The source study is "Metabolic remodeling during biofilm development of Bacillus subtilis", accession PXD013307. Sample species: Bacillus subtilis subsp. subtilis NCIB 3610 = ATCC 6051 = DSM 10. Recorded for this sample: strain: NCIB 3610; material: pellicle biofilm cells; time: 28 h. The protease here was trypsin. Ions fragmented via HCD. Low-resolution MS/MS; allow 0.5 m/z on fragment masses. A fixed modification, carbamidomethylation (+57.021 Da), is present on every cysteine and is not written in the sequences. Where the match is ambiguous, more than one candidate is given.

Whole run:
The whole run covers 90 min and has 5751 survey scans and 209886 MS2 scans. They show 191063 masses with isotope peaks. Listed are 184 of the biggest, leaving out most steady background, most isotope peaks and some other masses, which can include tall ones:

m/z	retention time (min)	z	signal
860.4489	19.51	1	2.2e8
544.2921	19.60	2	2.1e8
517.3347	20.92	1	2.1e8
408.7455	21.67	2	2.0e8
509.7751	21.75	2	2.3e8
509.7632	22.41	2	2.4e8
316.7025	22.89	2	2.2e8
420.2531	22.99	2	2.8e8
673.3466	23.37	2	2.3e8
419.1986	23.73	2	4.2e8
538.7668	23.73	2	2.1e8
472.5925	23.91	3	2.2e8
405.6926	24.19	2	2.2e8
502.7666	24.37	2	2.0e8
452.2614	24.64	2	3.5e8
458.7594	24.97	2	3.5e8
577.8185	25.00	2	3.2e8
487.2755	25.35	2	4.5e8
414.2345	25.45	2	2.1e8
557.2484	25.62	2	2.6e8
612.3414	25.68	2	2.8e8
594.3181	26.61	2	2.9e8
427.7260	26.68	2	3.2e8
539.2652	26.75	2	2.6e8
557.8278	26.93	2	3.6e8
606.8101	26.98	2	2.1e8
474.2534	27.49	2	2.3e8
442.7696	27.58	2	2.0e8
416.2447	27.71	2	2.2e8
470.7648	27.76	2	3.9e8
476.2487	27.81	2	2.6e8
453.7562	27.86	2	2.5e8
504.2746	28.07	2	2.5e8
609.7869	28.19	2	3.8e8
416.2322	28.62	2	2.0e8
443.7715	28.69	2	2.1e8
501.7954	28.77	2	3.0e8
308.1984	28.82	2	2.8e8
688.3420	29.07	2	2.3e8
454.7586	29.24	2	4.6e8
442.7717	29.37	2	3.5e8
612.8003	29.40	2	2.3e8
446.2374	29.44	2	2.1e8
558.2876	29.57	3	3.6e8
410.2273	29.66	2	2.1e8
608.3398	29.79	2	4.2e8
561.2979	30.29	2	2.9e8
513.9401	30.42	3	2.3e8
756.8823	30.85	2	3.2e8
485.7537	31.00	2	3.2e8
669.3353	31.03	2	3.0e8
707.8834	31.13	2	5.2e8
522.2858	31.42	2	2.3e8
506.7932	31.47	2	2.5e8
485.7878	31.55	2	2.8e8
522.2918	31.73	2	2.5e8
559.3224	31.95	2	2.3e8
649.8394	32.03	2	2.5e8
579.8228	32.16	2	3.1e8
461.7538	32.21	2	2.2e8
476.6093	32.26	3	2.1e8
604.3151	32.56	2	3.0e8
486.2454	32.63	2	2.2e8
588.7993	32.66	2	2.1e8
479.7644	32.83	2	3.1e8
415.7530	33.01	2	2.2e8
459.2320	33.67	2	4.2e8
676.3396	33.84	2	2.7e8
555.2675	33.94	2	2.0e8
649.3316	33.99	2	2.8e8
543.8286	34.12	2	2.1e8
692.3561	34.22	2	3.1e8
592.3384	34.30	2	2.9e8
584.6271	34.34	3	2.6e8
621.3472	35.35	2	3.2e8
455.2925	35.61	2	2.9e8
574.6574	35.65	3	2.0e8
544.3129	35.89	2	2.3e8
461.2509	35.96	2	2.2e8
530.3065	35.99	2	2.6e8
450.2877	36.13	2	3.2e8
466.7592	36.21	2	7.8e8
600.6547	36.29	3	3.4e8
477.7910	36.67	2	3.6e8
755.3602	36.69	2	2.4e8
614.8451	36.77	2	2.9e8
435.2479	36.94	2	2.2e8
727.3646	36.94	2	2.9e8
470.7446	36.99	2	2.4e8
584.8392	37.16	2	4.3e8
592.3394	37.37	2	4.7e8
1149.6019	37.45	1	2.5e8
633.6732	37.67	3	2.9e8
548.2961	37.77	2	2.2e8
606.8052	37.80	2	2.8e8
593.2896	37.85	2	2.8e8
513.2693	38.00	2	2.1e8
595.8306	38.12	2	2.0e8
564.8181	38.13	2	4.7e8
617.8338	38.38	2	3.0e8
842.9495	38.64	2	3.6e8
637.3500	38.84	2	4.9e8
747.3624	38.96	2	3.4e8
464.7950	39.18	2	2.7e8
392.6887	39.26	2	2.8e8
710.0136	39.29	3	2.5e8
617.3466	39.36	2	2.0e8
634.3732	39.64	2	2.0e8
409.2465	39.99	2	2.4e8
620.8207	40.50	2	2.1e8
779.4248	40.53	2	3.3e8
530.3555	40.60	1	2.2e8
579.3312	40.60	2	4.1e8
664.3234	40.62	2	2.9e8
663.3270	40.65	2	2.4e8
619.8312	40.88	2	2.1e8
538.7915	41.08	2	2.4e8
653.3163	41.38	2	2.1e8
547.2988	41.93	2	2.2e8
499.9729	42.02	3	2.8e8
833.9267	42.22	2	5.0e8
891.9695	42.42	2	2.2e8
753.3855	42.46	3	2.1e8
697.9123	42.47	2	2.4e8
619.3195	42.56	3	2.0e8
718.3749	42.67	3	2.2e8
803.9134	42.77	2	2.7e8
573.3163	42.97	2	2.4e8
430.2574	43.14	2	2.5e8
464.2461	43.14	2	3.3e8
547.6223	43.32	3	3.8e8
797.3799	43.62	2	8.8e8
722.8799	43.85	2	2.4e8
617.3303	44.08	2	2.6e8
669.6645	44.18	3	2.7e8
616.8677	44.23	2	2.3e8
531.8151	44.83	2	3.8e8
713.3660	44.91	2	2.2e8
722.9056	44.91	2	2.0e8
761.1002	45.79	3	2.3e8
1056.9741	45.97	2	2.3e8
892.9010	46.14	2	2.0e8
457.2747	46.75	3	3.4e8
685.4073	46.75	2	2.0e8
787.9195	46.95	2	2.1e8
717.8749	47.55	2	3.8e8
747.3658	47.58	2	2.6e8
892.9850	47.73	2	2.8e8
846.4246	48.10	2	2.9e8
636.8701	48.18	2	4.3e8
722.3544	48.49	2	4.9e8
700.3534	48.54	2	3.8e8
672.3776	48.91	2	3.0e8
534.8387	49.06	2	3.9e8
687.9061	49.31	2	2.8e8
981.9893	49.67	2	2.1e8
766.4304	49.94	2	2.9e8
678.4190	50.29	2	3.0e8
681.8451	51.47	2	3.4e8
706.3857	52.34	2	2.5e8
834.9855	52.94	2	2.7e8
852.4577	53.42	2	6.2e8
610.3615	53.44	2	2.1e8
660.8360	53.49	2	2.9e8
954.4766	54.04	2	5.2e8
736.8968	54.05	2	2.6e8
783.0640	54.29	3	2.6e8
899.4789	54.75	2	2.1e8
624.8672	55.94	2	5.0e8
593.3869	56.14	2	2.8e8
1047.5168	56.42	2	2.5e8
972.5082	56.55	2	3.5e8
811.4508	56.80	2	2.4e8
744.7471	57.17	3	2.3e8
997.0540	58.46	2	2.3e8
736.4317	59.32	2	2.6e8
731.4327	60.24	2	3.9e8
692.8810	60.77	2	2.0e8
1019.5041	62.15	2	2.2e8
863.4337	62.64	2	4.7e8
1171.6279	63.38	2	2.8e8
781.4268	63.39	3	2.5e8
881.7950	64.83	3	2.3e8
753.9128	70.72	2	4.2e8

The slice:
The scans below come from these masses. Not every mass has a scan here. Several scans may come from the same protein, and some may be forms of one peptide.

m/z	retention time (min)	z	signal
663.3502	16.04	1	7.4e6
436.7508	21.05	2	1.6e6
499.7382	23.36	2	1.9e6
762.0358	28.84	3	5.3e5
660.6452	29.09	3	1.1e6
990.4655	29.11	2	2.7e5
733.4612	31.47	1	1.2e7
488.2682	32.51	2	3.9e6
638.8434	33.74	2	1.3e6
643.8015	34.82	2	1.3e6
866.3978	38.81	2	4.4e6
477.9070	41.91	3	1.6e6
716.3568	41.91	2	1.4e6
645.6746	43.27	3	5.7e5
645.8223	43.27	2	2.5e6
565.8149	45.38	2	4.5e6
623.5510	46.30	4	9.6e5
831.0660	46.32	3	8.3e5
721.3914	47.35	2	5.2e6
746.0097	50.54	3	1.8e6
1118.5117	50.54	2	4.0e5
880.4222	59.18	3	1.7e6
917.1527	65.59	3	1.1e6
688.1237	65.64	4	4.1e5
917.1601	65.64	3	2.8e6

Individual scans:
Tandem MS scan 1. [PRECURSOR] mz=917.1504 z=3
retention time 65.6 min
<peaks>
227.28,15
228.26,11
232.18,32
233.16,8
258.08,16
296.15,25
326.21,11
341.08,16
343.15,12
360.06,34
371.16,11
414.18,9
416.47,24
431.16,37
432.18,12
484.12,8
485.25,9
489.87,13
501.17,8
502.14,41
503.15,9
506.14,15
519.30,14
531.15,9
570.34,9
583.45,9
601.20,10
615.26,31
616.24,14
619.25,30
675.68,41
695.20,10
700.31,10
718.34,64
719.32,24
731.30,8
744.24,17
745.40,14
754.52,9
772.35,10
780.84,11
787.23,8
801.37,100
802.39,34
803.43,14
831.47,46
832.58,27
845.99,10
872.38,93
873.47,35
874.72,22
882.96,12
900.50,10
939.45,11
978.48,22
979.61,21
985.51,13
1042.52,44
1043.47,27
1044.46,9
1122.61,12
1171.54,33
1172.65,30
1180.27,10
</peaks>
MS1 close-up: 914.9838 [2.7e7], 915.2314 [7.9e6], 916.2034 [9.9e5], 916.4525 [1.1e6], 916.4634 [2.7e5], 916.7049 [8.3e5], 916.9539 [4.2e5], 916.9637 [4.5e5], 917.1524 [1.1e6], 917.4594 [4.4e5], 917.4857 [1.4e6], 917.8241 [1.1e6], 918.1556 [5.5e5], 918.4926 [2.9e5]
Match: HGTPLLVLFGSNLGTAEGIAGELAAQGR
Estimated probability: 90%
Runners-up: none found
From: Bifunctional cytochrome P450/NADPH--P450 reductase 2 (cypB, O08336)
Fragment assignments:
y2 232.18
y3 360.06
y4 431.16
y5 502.14
y6 615.26
y7 744.24
y8 801.37
y9 872.38
y10 985.51
y11 1042.52
y12 1171.54
b3 296.15
b5 506.14
b6 619.25
b7 718.34
b8 831.47
b8++ 416.47
b9 978.48
b9++ 489.87
b13++ 675.68
b15++ 754.52
b18++ 882.96
b19++ 939.45
y3-NH3 343.15
y4-NH3 414.18
b6-H2O 601.20
b7-H2O 700.31
b16-H2O++ 780.84
b11 or y23++ 1122.61
y4 M+1 432.18
y5 M+1 503.15
y6 M+1 616.24
b7 M+1 719.32
y8 M+1 802.39
b8 M+1 832.58
y9 M+1 873.47
y11 M+1 1043.47
y12 M+1 1172.65

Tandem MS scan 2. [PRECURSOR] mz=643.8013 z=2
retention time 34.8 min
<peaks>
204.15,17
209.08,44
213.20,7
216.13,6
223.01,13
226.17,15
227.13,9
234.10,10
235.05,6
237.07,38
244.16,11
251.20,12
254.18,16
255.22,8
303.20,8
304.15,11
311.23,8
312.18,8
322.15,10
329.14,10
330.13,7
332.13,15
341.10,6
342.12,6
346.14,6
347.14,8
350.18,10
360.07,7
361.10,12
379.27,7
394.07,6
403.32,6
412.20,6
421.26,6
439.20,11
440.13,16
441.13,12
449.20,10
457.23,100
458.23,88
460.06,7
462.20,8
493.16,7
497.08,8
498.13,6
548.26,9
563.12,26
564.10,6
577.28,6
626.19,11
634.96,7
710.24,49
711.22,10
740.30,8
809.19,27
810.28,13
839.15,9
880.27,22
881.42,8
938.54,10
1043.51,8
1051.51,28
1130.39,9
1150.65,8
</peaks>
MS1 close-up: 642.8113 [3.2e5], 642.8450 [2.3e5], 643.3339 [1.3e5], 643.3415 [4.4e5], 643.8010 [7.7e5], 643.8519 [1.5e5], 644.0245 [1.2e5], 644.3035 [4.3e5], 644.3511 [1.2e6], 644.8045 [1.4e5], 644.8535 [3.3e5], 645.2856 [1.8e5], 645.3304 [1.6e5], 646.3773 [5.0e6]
Match: GVSYAVFGCGNR
Estimated probability: 99%
Runners-up: none found
From: Bifunctional cytochrome P450/NADPH--P450 reductase 2 (cypB, O08336)
Fragment assignments:
y3 346.14
y5 563.12
y6 710.24
y7 809.19
y8 880.27
y9 1043.51
y10 1130.39
b3 244.16
b6 577.28
y3-NH3 329.14
b3-H2O 226.17
b5-H2O 460.06
a3 216.13
y5 M+1 564.10
y6 M+1 711.22
y7 M+1 810.28
y8 M+1 881.42

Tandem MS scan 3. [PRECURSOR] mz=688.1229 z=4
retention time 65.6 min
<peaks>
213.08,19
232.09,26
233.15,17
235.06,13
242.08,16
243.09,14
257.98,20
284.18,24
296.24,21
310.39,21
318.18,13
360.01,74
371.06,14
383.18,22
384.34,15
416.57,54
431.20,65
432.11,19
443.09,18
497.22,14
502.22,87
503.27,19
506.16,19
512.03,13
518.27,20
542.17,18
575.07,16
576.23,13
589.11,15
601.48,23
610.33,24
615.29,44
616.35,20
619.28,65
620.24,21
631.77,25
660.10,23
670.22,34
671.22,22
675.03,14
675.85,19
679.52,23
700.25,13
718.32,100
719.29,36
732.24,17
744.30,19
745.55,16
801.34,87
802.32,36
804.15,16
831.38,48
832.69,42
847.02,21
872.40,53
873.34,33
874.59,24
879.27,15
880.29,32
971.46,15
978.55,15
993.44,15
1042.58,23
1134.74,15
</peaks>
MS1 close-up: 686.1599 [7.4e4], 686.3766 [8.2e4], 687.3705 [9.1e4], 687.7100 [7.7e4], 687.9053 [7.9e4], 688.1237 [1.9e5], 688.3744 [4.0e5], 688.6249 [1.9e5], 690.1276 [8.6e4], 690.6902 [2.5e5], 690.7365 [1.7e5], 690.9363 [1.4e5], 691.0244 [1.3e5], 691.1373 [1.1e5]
Same neutral mass as scan 1, in a different charge state and at about the same time. Recurring here: that scan's y3, y4, y5, y6, y7, y8, y9 and y11.
Match: HGTPLLVLFGSNLGTAEGIAGELAAQGR
Estimated probability: 99%
Runners-up: none found
From: Bifunctional cytochrome P450/NADPH--P450 reductase 2 (cypB, O08336)
Fragment assignments:
y2 232.09
y3 360.01
y4 431.20
y5 502.22
y6 615.29
y7 744.30
y8 801.34
y9 872.40
y11 1042.58
b5 506.16
b6 619.28
b6++ 310.39
b7 718.32
b8 831.38
b9 978.55
b10++ 518.27
b15-H2O++ 745.55
y4 M+1 432.11
y5 M+1 503.27
y6 M+1 616.35
b6 M+1 620.24
b7 M+1 719.29
y8 M+1 802.32
y9 M+1 873.34

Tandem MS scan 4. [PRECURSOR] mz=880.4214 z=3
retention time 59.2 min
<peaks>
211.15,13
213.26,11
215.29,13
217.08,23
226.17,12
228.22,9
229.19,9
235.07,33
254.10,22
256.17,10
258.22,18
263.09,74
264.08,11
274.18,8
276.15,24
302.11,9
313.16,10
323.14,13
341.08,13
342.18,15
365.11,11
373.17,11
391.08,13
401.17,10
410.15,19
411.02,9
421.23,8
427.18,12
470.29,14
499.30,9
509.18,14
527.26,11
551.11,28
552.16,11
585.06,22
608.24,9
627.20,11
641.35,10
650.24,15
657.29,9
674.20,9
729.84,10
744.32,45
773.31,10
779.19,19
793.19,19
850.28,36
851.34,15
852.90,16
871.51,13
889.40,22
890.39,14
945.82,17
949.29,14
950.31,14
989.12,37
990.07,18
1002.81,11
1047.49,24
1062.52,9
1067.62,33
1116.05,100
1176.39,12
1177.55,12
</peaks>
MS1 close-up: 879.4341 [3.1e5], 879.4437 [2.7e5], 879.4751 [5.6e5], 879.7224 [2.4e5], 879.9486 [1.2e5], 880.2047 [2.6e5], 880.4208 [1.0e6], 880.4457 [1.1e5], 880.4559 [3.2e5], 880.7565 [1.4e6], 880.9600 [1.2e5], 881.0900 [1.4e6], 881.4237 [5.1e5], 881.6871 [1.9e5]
Match: FDFPGVSSVFVSGHNLVAEVCDEK
Estimated probability: 99%
Runners-up: none found
From: Bifunctional cytochrome P450/NADPH--P450 reductase 2 (cypB, O08336)
Fragment assignments:
y2 276.15
y3 391.08
y4 551.11
y5 650.24
y6 779.19
y7 850.28
y8 949.29
y9 1062.52
y10 1176.39
y11++ 657.29
y15++ 852.90
y18++ 989.12
y21+++ 744.32
b2 263.09
b3 410.15
a2 235.07
y4 M+1 552.16
y7 M+1 851.34

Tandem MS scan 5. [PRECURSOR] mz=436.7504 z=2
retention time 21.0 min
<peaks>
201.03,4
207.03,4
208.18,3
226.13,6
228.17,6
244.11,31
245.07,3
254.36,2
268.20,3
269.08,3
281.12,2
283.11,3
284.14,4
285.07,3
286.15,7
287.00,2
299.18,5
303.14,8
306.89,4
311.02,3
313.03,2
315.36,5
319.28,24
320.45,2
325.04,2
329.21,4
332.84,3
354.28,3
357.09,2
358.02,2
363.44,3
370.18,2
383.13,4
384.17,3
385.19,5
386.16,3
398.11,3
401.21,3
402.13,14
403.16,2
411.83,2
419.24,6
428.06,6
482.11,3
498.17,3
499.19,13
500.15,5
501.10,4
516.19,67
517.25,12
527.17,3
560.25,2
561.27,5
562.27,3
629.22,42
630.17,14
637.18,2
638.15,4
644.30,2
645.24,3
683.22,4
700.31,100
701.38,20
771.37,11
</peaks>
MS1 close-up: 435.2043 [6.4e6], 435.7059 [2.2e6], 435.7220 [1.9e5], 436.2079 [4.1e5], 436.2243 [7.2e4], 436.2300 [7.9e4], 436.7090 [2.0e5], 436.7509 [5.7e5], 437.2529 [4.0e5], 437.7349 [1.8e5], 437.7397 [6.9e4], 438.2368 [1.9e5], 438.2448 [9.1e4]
Match: TAAINVQR
Estimated probability: 99%
Runners-up: none found
From: Bifunctional cytochrome P450/NADPH--P450 reductase 2 (cypB, O08336)
Fragment assignments:
y2 303.14
y3 402.13
y4 516.19
y5 629.22
y6 700.31
y7 771.37
b3 244.11
b4 357.09
y4-NH3 499.19
b3-H2O 226.13
y3 M+1 403.16
y4-NH3 M+1 500.15
y4 M+1 517.25
y5 M+1 630.17
y6 M+1 701.38

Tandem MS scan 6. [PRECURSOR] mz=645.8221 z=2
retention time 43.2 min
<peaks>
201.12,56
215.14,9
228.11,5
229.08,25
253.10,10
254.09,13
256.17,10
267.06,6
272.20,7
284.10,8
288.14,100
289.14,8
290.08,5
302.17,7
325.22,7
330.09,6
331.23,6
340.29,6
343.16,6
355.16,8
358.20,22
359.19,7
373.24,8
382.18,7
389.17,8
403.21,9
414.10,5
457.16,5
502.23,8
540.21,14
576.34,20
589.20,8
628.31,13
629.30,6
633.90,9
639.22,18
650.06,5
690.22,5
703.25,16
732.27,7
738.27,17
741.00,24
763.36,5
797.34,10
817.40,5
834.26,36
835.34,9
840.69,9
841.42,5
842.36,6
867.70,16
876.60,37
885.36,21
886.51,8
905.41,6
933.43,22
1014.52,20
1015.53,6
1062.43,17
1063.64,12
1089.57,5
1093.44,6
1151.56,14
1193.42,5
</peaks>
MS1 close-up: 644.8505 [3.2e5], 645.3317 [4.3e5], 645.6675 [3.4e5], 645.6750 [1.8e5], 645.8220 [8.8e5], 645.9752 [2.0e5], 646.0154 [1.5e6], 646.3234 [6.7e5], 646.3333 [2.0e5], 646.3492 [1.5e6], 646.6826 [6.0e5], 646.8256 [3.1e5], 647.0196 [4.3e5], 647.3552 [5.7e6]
Match: DIEVMNSLVDR
Estimated probability: 99%
Runners-up: none found
From: Bifunctional cytochrome P450/NADPH--P450 reductase 2 (cypB, O08336)
Fragment assignments:
y2 290.08
y3 389.17
y4 502.23
y5 589.20
y6 703.25
y7 834.26
y8 933.43
y9 1062.43
b2 229.08
b3 358.20
b4 457.16
y7-NH3 817.40
b8-NH3 885.36
a2 201.12
a3 330.09
b3 M+1 359.19
y7 M+1 835.34
b8-NH3 M+1 886.51

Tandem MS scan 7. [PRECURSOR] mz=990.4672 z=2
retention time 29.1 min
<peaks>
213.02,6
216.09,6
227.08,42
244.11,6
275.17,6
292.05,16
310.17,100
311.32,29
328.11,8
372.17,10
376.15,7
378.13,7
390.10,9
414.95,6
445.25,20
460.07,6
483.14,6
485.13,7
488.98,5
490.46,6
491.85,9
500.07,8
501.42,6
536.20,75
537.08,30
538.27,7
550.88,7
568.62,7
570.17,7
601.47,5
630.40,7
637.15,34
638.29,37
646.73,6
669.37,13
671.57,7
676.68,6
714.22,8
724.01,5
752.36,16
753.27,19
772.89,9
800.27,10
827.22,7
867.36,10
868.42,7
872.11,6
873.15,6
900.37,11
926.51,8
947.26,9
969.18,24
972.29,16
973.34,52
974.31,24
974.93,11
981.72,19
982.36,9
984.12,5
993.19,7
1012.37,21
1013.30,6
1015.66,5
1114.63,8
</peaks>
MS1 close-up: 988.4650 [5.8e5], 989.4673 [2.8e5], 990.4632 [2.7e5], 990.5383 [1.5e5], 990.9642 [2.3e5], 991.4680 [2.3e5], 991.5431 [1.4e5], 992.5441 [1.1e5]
Match: AQEEADRVLTDDTPEYK
Estimated probability: 90%
Runners-up: none found
From: Bifunctional cytochrome P450/NADPH--P450 reductase 2 (cypB, O08336)
Fragment assignments:
y2 310.17
y4 536.20
y5 637.15
y6 752.36
y7 867.36
b7 800.27
b9 1012.37
y2-H2O 292.05
prec-H2O++ 981.72
y4 M+1 537.08
b9 M+1 1013.30

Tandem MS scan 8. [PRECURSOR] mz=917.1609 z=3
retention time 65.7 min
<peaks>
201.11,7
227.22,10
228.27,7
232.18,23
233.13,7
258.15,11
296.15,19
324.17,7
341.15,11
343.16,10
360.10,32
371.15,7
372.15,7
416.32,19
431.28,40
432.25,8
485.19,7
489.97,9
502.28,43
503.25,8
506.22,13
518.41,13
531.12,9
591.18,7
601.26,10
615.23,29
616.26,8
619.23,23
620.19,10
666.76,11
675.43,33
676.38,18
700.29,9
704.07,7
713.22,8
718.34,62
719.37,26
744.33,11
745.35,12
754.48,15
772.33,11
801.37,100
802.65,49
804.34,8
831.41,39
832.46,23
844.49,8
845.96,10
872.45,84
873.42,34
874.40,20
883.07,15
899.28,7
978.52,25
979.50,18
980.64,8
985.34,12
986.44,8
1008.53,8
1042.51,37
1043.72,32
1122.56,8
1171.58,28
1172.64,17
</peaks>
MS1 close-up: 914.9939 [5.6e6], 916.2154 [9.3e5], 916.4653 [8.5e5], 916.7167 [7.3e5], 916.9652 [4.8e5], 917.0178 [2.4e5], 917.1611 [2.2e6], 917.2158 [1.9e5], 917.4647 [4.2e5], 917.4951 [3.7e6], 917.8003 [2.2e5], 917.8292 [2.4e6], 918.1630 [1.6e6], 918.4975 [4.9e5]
Same neutral mass as scan 3, at another charge and at about the same time. Shared peaks include scan 3's y3, y4, y5, y6, y7, y8, y9 and y11.
Match: HGTPLLVLFGSNLGTAEGIAGELAAQGR
Estimated probability: 99%
Runners-up: none found
From: Bifunctional cytochrome P450/NADPH--P450 reductase 2 (cypB, O08336)
Fragment assignments:
y2 232.18
y3 360.10
y4 431.28
y5 502.28
y6 615.23
y7 744.33
y8 801.37
y9 872.45
y11 1042.51
y12 1171.58
b3 296.15
b5 506.22
b6 619.23
b7 718.34
b8 831.41
b8++ 416.32
b9 978.52
b9++ 489.97
b10++ 518.41
b13++ 675.43
b14++ 704.07
b15++ 754.48
b18++ 883.07
y3-NH3 343.16
y5-NH3 485.19
b6-H2O 601.26
b15-H2O++ 745.35
b11 or y23++ 1122.56
y4 M+1 432.25
y5 M+1 503.25
y6 M+1 616.26
b6 M+1 620.19
b7 M+1 719.37
b8 M+1 832.46
y9 M+1 873.42
b9 M+1 979.50
y12 M+1 1172.64

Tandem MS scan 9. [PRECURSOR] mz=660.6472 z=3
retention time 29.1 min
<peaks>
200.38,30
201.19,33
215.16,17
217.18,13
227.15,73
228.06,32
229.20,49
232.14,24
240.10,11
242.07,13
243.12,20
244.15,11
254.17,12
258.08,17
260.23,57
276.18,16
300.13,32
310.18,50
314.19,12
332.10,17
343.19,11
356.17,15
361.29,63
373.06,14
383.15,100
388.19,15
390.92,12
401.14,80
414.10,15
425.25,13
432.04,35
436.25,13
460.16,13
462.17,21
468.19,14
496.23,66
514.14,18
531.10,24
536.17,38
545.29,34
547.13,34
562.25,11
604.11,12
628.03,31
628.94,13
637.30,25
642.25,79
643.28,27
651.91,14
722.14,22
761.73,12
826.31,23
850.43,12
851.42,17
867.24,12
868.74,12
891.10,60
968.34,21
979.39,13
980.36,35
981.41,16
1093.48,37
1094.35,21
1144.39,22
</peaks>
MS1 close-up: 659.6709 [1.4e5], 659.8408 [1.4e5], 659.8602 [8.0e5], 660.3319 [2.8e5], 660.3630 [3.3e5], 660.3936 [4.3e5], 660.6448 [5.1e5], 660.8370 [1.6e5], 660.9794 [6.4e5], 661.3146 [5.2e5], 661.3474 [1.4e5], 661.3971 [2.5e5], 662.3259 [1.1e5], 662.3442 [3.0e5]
Same neutral mass as scan 7, at another charge and at about the same time. The peaks in common include that scan's y2, y4, y5 and y7.
Match: AQEEADRVLTDDTPEYK
Estimated probability: 99%
Runners-up: none found
From: Bifunctional cytochrome P450/NADPH--P450 reductase 2 (cypB, O08336)
Fragment assignments:
y2 310.18
y4 536.17
y5 637.30
y7 867.24
y8 968.34
y13++ 761.73
y14++ 826.31
y15++ 891.10
b7++ 401.14
y7-NH3 850.43

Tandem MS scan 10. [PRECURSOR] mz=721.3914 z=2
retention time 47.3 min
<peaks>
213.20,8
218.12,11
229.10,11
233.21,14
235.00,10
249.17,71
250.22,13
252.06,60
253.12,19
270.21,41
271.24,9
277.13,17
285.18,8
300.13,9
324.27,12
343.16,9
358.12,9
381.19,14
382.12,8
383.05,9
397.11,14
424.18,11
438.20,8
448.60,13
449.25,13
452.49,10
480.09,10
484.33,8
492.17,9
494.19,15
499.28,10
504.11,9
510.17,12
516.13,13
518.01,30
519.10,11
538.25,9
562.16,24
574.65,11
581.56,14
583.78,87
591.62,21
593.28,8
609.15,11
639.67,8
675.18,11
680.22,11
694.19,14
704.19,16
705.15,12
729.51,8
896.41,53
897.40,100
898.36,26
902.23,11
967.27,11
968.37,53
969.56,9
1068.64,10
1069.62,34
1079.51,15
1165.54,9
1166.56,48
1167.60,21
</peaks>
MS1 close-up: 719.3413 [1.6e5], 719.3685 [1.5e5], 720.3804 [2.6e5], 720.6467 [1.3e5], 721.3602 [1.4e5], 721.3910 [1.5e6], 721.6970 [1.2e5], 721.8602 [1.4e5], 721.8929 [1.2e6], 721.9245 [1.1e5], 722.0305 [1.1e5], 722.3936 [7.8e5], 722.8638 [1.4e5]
Match: LYPTAPAFSLYAK
Estimated probability: 99%
Runners-up: none found
From: Bifunctional cytochrome P450/NADPH--P450 reductase 2 (cypB, O08336)
Fragment assignments:
y2 218.12
y3 381.19
y4 494.19
y5 581.56
y8 896.41
y9++ 484.33
y10 1068.64
y11 1165.54
y11++ 583.78
b2 277.13
a2 249.17

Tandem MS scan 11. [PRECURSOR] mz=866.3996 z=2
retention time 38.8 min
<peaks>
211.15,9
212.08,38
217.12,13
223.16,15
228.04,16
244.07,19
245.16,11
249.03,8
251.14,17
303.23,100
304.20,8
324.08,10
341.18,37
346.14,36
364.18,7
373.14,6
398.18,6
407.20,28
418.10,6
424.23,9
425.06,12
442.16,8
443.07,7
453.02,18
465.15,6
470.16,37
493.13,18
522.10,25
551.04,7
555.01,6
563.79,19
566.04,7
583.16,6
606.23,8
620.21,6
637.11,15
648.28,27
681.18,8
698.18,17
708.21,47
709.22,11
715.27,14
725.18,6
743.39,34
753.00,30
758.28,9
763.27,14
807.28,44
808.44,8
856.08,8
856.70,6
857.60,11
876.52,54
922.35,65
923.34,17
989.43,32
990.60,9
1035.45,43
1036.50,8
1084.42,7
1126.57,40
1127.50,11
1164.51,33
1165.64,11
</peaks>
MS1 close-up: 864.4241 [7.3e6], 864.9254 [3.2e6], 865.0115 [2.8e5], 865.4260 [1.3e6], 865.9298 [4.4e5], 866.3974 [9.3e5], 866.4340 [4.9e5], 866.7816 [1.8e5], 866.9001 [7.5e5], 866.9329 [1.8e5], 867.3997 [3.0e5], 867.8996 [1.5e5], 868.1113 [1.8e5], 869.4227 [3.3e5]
Match: LNPNEEIDVADDMTR
Estimated probability: 99%
Runners-up: none found
From: Bifunctional cytochrome P450/NADPH--P450 reductase 2 (cypB, O08336)
Fragment assignments:
y3 407.20
y4 522.10
y5 637.11
y6 708.21
y7 807.28
y8 922.35
y9 1035.45
y10 1164.51
y13++ 753.00
b2 228.04
y5-NH3 620.21
b2-NH3 211.15
prec-H2O++ 857.60
y6 M+1 709.22
y7 M+1 808.44
y8 M+1 923.34
y9 M+1 1036.50
y10 M+1 1165.64

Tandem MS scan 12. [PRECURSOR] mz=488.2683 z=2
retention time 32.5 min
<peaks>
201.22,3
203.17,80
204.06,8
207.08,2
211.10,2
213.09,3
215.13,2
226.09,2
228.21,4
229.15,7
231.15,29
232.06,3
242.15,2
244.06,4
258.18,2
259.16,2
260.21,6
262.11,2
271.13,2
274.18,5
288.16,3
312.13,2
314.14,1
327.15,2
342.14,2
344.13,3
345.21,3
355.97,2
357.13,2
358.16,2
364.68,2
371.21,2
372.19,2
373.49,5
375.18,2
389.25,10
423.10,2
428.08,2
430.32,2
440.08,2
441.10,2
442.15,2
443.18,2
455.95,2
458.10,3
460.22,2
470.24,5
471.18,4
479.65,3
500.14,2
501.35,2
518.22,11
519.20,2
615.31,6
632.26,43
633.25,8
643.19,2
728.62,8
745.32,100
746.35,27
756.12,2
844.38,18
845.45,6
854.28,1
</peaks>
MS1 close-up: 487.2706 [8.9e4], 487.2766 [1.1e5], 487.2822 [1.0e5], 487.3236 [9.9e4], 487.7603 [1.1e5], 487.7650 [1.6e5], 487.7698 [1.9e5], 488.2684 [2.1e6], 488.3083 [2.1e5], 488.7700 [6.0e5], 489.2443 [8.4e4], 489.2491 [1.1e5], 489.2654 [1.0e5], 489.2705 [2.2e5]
Match: MVLNETLR
Estimated probability: 99%
Runners-up: none found
From: Bifunctional cytochrome P450/NADPH--P450 reductase 2 (cypB, O08336)
Fragment assignments:
y2 288.16
y3 389.25
y4 518.22
y5 632.26
y6 745.32
y7 844.38
b2 231.15
b3 344.13
b4 458.10
y2-NH3 271.13
y3-NH3 372.19
y5-NH3 615.31
b2-H2O 213.09
b4-NH3 441.10
a2 203.17
y4 M+1 519.20
y5 M+1 633.25
y6 M+1 746.35
y7 M+1 845.45

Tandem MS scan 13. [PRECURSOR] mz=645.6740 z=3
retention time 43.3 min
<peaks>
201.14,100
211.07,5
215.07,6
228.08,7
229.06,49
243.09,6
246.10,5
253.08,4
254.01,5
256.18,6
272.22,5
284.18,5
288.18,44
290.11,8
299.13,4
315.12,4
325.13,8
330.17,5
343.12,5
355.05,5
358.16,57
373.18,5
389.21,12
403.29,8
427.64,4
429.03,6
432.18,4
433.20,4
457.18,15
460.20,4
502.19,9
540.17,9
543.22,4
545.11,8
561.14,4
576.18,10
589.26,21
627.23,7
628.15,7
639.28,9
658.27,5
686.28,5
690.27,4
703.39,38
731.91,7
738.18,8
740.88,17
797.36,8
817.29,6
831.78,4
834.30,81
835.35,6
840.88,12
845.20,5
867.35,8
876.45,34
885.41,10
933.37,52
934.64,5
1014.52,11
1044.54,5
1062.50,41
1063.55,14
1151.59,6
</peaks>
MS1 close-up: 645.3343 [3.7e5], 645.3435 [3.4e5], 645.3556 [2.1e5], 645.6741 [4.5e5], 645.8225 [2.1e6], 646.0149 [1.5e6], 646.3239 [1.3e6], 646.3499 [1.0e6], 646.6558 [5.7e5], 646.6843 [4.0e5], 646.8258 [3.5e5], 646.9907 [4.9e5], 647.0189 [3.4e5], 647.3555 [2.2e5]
Compared with scan 6, the neutral mass is about 644.37 Da heavier. Recurring here: that scan's y2, y5, y6, y7, y8 and y9.
Match: LQFQKDIEVMNSLVDR
Estimated probability: 99%
Runners-up: none found
From: Bifunctional cytochrome P450/NADPH--P450 reductase 2 (cypB, O08336)
Fragment assignments:
y2 290.11
y5 589.26
y6 703.39
y7 834.30
y8 933.37
y9 1062.50
y6-NH3 686.28
y3 or b3 389.21
y4 or b8++ 502.19
y7 M+1 835.35
y9 M+1 1063.55

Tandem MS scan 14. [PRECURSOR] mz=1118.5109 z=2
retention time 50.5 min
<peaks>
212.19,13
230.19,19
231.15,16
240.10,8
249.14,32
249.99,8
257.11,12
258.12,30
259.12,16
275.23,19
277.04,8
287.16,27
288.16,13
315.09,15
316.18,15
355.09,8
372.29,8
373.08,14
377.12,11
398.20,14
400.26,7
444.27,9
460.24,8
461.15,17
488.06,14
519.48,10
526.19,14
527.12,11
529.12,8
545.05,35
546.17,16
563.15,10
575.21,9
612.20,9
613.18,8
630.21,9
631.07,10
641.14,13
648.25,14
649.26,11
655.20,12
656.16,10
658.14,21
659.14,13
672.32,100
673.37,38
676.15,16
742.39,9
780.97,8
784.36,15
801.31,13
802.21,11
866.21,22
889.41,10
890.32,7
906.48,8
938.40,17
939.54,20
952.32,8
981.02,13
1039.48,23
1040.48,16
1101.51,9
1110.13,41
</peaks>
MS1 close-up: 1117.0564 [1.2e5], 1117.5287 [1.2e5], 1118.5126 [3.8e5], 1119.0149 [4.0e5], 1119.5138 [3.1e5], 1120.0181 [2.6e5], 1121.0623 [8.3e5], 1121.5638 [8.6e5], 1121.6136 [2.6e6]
Match: EFGGDGLFTSWTHEPNWQK
Estimated probability: 99%
Runners-up: none found
From: Bifunctional cytochrome P450/NADPH--P450 reductase 2 (cypB, O08336)
Fragment assignments:
y2 275.23
y3 461.15
y4 575.21
y5 672.32
y6 801.31
y7 938.40
y8 1039.48
y12++ 780.97
b2 277.04
b6 563.15
b7 676.15
y2-H2O 257.11
y2-NH3 258.12
y6-NH3 784.36
b4-H2O 373.08
b5-H2O 488.06
b6-H2O 545.05
b9-H2O 906.48
a2 249.14
a7 648.25
b6-H2O M+1 546.17
y5 M+1 673.37
y8 M+1 1040.48

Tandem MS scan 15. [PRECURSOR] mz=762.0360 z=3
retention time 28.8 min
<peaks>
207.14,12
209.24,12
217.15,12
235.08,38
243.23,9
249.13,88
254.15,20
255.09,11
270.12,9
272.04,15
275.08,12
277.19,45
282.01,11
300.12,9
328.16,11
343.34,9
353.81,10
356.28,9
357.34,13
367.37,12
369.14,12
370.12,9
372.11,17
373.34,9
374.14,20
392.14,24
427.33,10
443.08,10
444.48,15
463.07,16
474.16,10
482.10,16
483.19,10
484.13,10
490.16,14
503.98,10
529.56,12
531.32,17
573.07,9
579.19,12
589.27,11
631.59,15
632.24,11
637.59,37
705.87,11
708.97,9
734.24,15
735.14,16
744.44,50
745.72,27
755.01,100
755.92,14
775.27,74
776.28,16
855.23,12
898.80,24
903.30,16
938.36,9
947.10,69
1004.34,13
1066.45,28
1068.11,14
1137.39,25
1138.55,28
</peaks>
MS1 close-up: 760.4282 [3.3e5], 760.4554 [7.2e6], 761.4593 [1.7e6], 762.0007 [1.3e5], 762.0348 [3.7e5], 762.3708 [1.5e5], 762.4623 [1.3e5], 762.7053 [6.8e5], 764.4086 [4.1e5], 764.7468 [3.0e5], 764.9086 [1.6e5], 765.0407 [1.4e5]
Match: FEDPSSIPHHAYKPFGNGQR
Estimated probability: 99%
Runners-up: none found
From: Bifunctional cytochrome P450/NADPH--P450 reductase 2 (cypB, O08336)
Fragment assignments:
y4 474.16
y5 531.32
y7 775.27
y8 903.30
y9 1066.45
y10 1137.39
y11++ 637.59
y13++ 755.01
y17++ 947.10
y18++ 1004.34
b2 277.19
b3 392.14
a2 249.13
b8-H2O or y15++ 855.23

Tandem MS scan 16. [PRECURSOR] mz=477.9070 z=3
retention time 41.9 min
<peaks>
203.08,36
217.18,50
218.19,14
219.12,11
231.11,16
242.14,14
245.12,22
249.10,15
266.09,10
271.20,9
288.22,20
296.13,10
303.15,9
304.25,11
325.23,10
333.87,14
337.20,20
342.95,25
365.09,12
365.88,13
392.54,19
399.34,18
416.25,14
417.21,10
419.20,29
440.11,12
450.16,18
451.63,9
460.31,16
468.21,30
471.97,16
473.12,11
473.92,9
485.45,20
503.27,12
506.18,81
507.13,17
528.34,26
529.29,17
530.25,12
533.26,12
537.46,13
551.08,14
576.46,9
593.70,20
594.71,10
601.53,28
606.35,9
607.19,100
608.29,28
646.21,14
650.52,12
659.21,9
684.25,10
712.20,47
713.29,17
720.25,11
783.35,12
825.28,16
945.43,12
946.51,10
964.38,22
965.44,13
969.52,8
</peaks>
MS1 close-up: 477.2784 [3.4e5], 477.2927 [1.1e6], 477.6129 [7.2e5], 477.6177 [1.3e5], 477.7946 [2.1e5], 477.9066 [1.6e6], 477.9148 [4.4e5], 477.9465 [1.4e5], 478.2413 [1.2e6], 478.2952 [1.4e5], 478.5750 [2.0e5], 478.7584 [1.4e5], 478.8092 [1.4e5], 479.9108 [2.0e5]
Match: DSQHPFITSMLR
Estimated probability: 99%
Runners-up: none found
From: Bifunctional cytochrome P450/NADPH--P450 reductase 2 (cypB, O08336)
Fragment assignments:
y2 288.22
y3 419.20
y4 506.18
y5 607.19
y6 720.25
y8 964.38
b2 203.08
b4 468.21
b6 712.20
b7 825.28
b4-H2O 450.16
a3 303.15
prec-H2O+++ 471.97
y5 M+1 608.29
b6 M+1 713.29
y8 M+1 965.44

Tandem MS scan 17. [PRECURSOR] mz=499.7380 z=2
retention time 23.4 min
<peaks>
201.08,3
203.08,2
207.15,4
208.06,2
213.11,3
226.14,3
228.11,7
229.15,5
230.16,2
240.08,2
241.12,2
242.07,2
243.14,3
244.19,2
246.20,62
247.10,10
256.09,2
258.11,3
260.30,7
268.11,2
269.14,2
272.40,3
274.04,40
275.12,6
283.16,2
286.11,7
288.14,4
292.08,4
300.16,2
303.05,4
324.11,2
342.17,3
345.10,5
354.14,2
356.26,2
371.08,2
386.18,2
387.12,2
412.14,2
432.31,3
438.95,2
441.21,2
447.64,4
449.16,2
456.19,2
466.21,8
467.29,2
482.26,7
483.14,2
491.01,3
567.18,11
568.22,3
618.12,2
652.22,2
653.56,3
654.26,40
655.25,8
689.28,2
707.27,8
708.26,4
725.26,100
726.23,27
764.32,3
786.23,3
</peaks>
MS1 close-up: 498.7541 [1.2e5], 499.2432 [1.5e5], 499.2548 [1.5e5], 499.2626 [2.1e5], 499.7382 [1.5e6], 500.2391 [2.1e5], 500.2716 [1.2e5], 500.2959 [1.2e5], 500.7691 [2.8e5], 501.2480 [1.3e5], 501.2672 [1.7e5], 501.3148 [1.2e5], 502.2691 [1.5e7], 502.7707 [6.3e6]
Match: SWASTYQR
Estimated probability: 99%
Runners-up: none found
From: Bifunctional cytochrome P450/NADPH--P450 reductase 2 (cypB, O08336)
Fragment assignments:
y2 303.05
y3 466.21
y4 567.18
y5 654.26
y6 725.26
b2 274.04
b3 345.10
y2-NH3 286.11
y3-NH3 449.16
y6-H2O 707.27
b2-H2O 256.09
a2 246.20
y3 M+1 467.29
y4 M+1 568.22
y5 M+1 655.25
y6 M+1 726.23

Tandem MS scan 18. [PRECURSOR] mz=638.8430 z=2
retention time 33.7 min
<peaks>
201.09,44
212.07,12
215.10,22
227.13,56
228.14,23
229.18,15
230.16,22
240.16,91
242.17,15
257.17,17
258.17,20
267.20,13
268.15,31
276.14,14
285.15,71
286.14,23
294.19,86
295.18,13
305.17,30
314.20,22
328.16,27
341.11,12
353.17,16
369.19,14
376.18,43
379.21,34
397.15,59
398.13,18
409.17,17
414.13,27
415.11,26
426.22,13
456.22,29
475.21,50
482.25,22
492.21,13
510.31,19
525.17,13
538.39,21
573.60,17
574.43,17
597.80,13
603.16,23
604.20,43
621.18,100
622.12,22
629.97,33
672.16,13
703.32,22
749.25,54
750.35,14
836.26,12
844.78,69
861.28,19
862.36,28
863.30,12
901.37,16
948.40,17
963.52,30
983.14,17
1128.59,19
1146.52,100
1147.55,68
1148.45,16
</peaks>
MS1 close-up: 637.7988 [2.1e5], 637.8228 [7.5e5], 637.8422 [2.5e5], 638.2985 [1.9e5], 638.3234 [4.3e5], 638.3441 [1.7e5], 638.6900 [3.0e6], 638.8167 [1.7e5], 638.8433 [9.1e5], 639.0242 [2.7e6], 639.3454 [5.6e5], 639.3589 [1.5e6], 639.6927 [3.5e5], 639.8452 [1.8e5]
Match: EALTIKPDDFK
Estimated probability: 99%
Runners-up: none found
From: Bifunctional cytochrome P450/NADPH--P450 reductase 2 (cypB, O08336)
Fragment assignments:
y2 294.19
y3 409.17
y5 621.18
y6 749.25
y7 862.36
y8 963.52
y8++ 482.25
y10 1147.55
b2 201.09
b3 314.20
b4 415.11
y2-H2O 276.14
y5-H2O 603.16
y5-NH3 604.20
b4-H2O 397.15
prec-H2O++ 629.97
b4-H2O M+1 398.13
y5 M+1 622.12
y6 M+1 750.35
y7 M+1 863.30
y10 M+1 1148.45

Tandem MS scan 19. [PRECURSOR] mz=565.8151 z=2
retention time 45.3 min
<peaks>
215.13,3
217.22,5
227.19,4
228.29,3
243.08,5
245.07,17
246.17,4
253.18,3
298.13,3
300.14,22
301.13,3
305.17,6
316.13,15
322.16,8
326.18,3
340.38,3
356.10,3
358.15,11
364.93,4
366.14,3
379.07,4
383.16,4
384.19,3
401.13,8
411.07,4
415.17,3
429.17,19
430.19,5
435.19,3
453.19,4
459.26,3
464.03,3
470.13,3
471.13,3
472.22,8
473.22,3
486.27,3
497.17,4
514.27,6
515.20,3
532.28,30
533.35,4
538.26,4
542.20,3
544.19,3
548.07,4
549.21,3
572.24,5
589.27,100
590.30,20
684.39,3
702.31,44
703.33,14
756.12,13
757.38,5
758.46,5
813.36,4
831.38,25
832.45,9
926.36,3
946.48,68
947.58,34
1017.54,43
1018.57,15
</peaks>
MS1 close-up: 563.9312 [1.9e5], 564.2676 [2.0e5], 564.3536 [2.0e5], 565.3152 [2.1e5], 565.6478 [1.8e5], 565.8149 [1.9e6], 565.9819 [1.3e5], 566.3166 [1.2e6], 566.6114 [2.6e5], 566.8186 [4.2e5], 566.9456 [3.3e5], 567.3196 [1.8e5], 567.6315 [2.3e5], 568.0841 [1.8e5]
Match: IADELGPIFR
Estimated probability: 99%
Runners-up: none found
From: Bifunctional cytochrome P450/NADPH--P450 reductase 2 (cypB, O08336)
Fragment assignments:
y2 322.16
y3 435.19
y4 532.28
y5 589.27
y6 702.31
y7 831.38
y8 946.48
y9 1017.54
b3 300.14
b4 429.17
b5 542.20
y2-NH3 305.17
y6-H2O 684.39
y7-H2O 813.36
b4-H2O 411.07
a4 401.13
b4 M+1 430.19
y4 M+1 533.35
y5 M+1 590.30
y6 M+1 703.33
y7 M+1 832.45
y8 M+1 947.58
y9 M+1 1018.57

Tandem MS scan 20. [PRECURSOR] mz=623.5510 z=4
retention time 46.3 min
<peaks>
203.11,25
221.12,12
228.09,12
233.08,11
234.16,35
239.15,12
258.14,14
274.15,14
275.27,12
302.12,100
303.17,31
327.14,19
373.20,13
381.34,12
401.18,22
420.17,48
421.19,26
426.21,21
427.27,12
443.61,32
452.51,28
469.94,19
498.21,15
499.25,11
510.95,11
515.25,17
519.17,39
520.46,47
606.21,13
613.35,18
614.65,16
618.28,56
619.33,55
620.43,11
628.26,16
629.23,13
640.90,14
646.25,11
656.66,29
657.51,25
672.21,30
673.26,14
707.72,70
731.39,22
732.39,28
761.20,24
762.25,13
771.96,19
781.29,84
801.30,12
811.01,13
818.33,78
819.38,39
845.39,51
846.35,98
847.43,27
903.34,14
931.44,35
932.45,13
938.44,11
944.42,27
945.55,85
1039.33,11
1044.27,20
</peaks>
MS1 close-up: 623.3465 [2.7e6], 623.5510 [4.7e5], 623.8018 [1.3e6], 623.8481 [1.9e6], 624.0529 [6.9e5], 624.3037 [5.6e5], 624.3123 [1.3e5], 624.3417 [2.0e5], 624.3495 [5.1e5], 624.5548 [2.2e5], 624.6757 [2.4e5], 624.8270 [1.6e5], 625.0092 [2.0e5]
Compared with scan 14, this peptide measures about 255.17 Da heavier. The peaks in common include scan 14's y5, y6, y7, y8 and y12++. Shifted by that mass: that scan's b6 to 818.33 (b8 here), b7 to 931.44 (b9 here).
Match: VREFGGDGLFTSWTHEPNWQK
Estimated probability: 99%
Runners-up: none found
From: Bifunctional cytochrome P450/NADPH--P450 reductase 2 (cypB, O08336)
Fragment assignments:
y5 672.21
y6 801.30
y7 938.44
y7++ 469.94
y8 1039.33
y8++ 520.46
y9++ 613.35
y10++ 656.66
y11++ 707.72
y12++ 781.29
b6 646.25
b7 761.20
b7++ 381.34
b8 818.33
b9 931.44
b15++ 846.35
b2-NH3 239.15
b6-H2O 628.26
a2 228.09
y5 M+1 673.26
b7 M+1 762.25
b8 M+1 819.38
b9 M+1 932.45

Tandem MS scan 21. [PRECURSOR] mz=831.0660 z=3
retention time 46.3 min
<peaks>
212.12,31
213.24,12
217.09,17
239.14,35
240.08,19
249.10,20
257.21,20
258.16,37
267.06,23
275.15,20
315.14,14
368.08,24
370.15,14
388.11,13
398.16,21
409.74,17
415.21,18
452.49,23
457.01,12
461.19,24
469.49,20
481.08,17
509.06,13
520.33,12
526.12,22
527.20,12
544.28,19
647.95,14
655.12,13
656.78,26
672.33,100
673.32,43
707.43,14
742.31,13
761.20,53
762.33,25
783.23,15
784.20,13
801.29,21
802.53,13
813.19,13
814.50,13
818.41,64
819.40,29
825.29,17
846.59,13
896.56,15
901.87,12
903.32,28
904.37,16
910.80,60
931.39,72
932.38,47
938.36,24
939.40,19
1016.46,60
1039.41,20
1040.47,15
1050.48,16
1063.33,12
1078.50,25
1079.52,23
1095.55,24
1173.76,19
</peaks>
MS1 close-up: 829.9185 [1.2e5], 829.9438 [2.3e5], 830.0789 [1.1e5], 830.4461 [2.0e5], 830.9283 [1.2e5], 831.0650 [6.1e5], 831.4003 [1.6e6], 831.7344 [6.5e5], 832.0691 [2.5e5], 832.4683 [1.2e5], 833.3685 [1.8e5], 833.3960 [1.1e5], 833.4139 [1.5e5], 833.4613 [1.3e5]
The same neutral mass as scan 20, in a different charge state and at about the same time. Shared peaks include scan 20's b9, y5, y6, y7, y8, y8++, y10++ and y11++.
Match: VREFGGDGLFTSWTHEPNWQK
Estimated probability: 99%
Runners-up: none found
From: Bifunctional cytochrome P450/NADPH--P450 reductase 2 (cypB, O08336)
Fragment assignments:
y2 275.15
y3 461.19
y5 672.33
y6 801.29
y7 938.36
y8 1039.41
y8++ 520.33
y10++ 656.78
y11++ 707.43
b7 761.20
b8 818.41
b8++ 409.74
b9 931.39
b10 1078.50
b16++ 910.80
b18++ 1016.46
b2-NH3 239.14
prec-H2O+++ 825.29
y5 M+1 673.32
b7 M+1 762.33
b8 M+1 819.40
b9 M+1 932.38
y8 M+1 1040.47

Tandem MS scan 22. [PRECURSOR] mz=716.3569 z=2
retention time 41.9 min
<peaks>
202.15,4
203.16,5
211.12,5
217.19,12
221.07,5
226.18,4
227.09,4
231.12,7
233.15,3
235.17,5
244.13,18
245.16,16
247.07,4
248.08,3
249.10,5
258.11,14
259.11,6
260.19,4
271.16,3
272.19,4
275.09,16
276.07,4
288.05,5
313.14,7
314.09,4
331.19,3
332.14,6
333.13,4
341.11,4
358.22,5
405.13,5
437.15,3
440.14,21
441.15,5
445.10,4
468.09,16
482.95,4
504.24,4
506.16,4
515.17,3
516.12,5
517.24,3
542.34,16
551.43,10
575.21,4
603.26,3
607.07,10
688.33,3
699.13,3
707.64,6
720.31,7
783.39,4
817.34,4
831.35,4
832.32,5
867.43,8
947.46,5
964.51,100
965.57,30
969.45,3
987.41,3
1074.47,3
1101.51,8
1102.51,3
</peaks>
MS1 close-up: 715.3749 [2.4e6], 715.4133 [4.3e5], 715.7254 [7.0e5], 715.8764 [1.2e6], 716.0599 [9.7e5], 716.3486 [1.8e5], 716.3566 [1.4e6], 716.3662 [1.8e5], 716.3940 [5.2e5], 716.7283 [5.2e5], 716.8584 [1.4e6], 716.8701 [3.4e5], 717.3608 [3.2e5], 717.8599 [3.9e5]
Same neutral mass as scan 16, at another charge and at about the same time. Recurring here: scan 16's b4, y2, y4, y6 and y8.
Match: DSQHPFITSMLR
Estimated probability: 99%
Runners-up: none found
From: Bifunctional cytochrome P450/NADPH--P450 reductase 2 (cypB, O08336)
Fragment assignments:
y2 288.05
y4 506.16
y6 720.31
y7 867.43
y8 964.51
y9 1101.51
y9++ 551.43
b3 331.19
b4 468.09
y2-NH3 271.16
y8-NH3 947.46
y9-H2O++ 542.34
b3-H2O 313.14
a4 440.14
y8 M+1 965.57
y9 M+1 1102.51

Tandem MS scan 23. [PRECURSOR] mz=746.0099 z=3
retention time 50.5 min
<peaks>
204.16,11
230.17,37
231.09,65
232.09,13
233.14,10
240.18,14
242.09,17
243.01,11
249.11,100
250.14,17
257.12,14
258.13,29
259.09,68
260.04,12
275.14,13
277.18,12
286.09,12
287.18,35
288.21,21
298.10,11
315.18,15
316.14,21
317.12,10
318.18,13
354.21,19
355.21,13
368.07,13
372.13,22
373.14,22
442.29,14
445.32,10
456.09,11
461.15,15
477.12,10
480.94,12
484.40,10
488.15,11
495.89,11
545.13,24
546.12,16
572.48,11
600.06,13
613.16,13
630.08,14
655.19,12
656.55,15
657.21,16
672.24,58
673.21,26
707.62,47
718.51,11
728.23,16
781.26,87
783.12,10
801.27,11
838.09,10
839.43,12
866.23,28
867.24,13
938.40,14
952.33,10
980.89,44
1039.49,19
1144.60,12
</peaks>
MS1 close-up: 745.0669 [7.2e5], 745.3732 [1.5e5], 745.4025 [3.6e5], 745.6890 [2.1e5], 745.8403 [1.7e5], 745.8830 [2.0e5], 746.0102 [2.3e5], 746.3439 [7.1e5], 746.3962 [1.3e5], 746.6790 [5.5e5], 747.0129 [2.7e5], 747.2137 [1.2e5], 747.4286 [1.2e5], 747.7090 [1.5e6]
The same neutral mass as scan 14, in a different charge state and at about the same time. Shared peaks include scan 14's b2, y2, y3, y5, y6, y7, y8 and y12++.
Match: EFGGDGLFTSWTHEPNWQK
Estimated probability: 99%
Runners-up: none found
From: Bifunctional cytochrome P450/NADPH--P450 reductase 2 (cypB, O08336)
Fragment assignments:
y2 275.14
y3 461.15
y3++ 231.09
y5 672.24
y6 801.27
y7 938.40
y8 1039.49
y9++ 613.16
y10++ 657.21
y11++ 707.62
y12++ 781.26
y14++ 866.23
y16++ 952.33
y17++ 980.89
b2 277.18
b13++ 718.51
b14++ 783.12
y2-H2O 257.12
y2-NH3 258.13
b2-H2O 259.09
b3-H2O 316.14
b4-H2O 373.14
b5-H2O 488.15
b6-H2O 545.13
a2 249.11
y5 M+1 673.21

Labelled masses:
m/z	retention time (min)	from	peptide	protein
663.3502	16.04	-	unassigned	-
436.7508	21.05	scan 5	TAAINVQR	cypB
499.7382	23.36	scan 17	SWASTYQR	cypB
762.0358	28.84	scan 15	FEDPSSIPHHAYKPFGNGQR	cypB
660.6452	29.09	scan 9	AQEEADRVLTDDTPEYK	cypB
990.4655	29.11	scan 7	AQEEADRVLTDDTPEYK	cypB
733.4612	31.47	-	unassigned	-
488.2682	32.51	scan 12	MVLNETLR	cypB
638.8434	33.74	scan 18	EALTIKPDDFK	cypB
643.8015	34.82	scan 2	GVSYAVFGCGNR	cypB
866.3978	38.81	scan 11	LNPNEEIDVADDMTR	cypB
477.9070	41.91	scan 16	DSQHPFITSMLR	cypB
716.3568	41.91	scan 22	DSQHPFITSMLR	cypB
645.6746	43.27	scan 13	LQFQKDIEVMNSLVDR	cypB
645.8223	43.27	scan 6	DIEVMNSLVDR	cypB
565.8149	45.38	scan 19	IADELGPIFR	cypB
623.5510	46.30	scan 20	VREFGGDGLFTSWTHEPNWQK	cypB
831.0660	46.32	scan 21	VREFGGDGLFTSWTHEPNWQK	cypB
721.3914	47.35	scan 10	LYPTAPAFSLYAK	cypB
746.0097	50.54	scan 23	EFGGDGLFTSWTHEPNWQK	cypB
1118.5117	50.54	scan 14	EFGGDGLFTSWTHEPNWQK	cypB
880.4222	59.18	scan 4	FDFPGVSSVFVSGHNLVAEVCDEK	cypB
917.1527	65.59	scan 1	HGTPLLVLFGSNLGTAEGIAGELAAQGR	cypB
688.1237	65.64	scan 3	HGTPLLVLFGSNLGTAEGIAGELAAQGR	cypB
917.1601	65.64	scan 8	HGTPLLVLFGSNLGTAEGIAGELAAQGR	cypB

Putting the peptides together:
- Scans 1, 2, 3, 4, 5, 6, 7, 8, 9, 10, 11, 12, 13, 14, 15, 16, 17, 18, 19, 20, 21, 22 and 23: 17 peptides of Bifunctional cytochrome P450/NADPH--P450 reductase 2 (cypB, O08336). These scans cover residues 34-67, 80-100, 135-149, 170-181, 205-220, 293-309, 319-339, 382-401, 438-448, 456-463, 482-509 and 565-584 of its 1054 residues.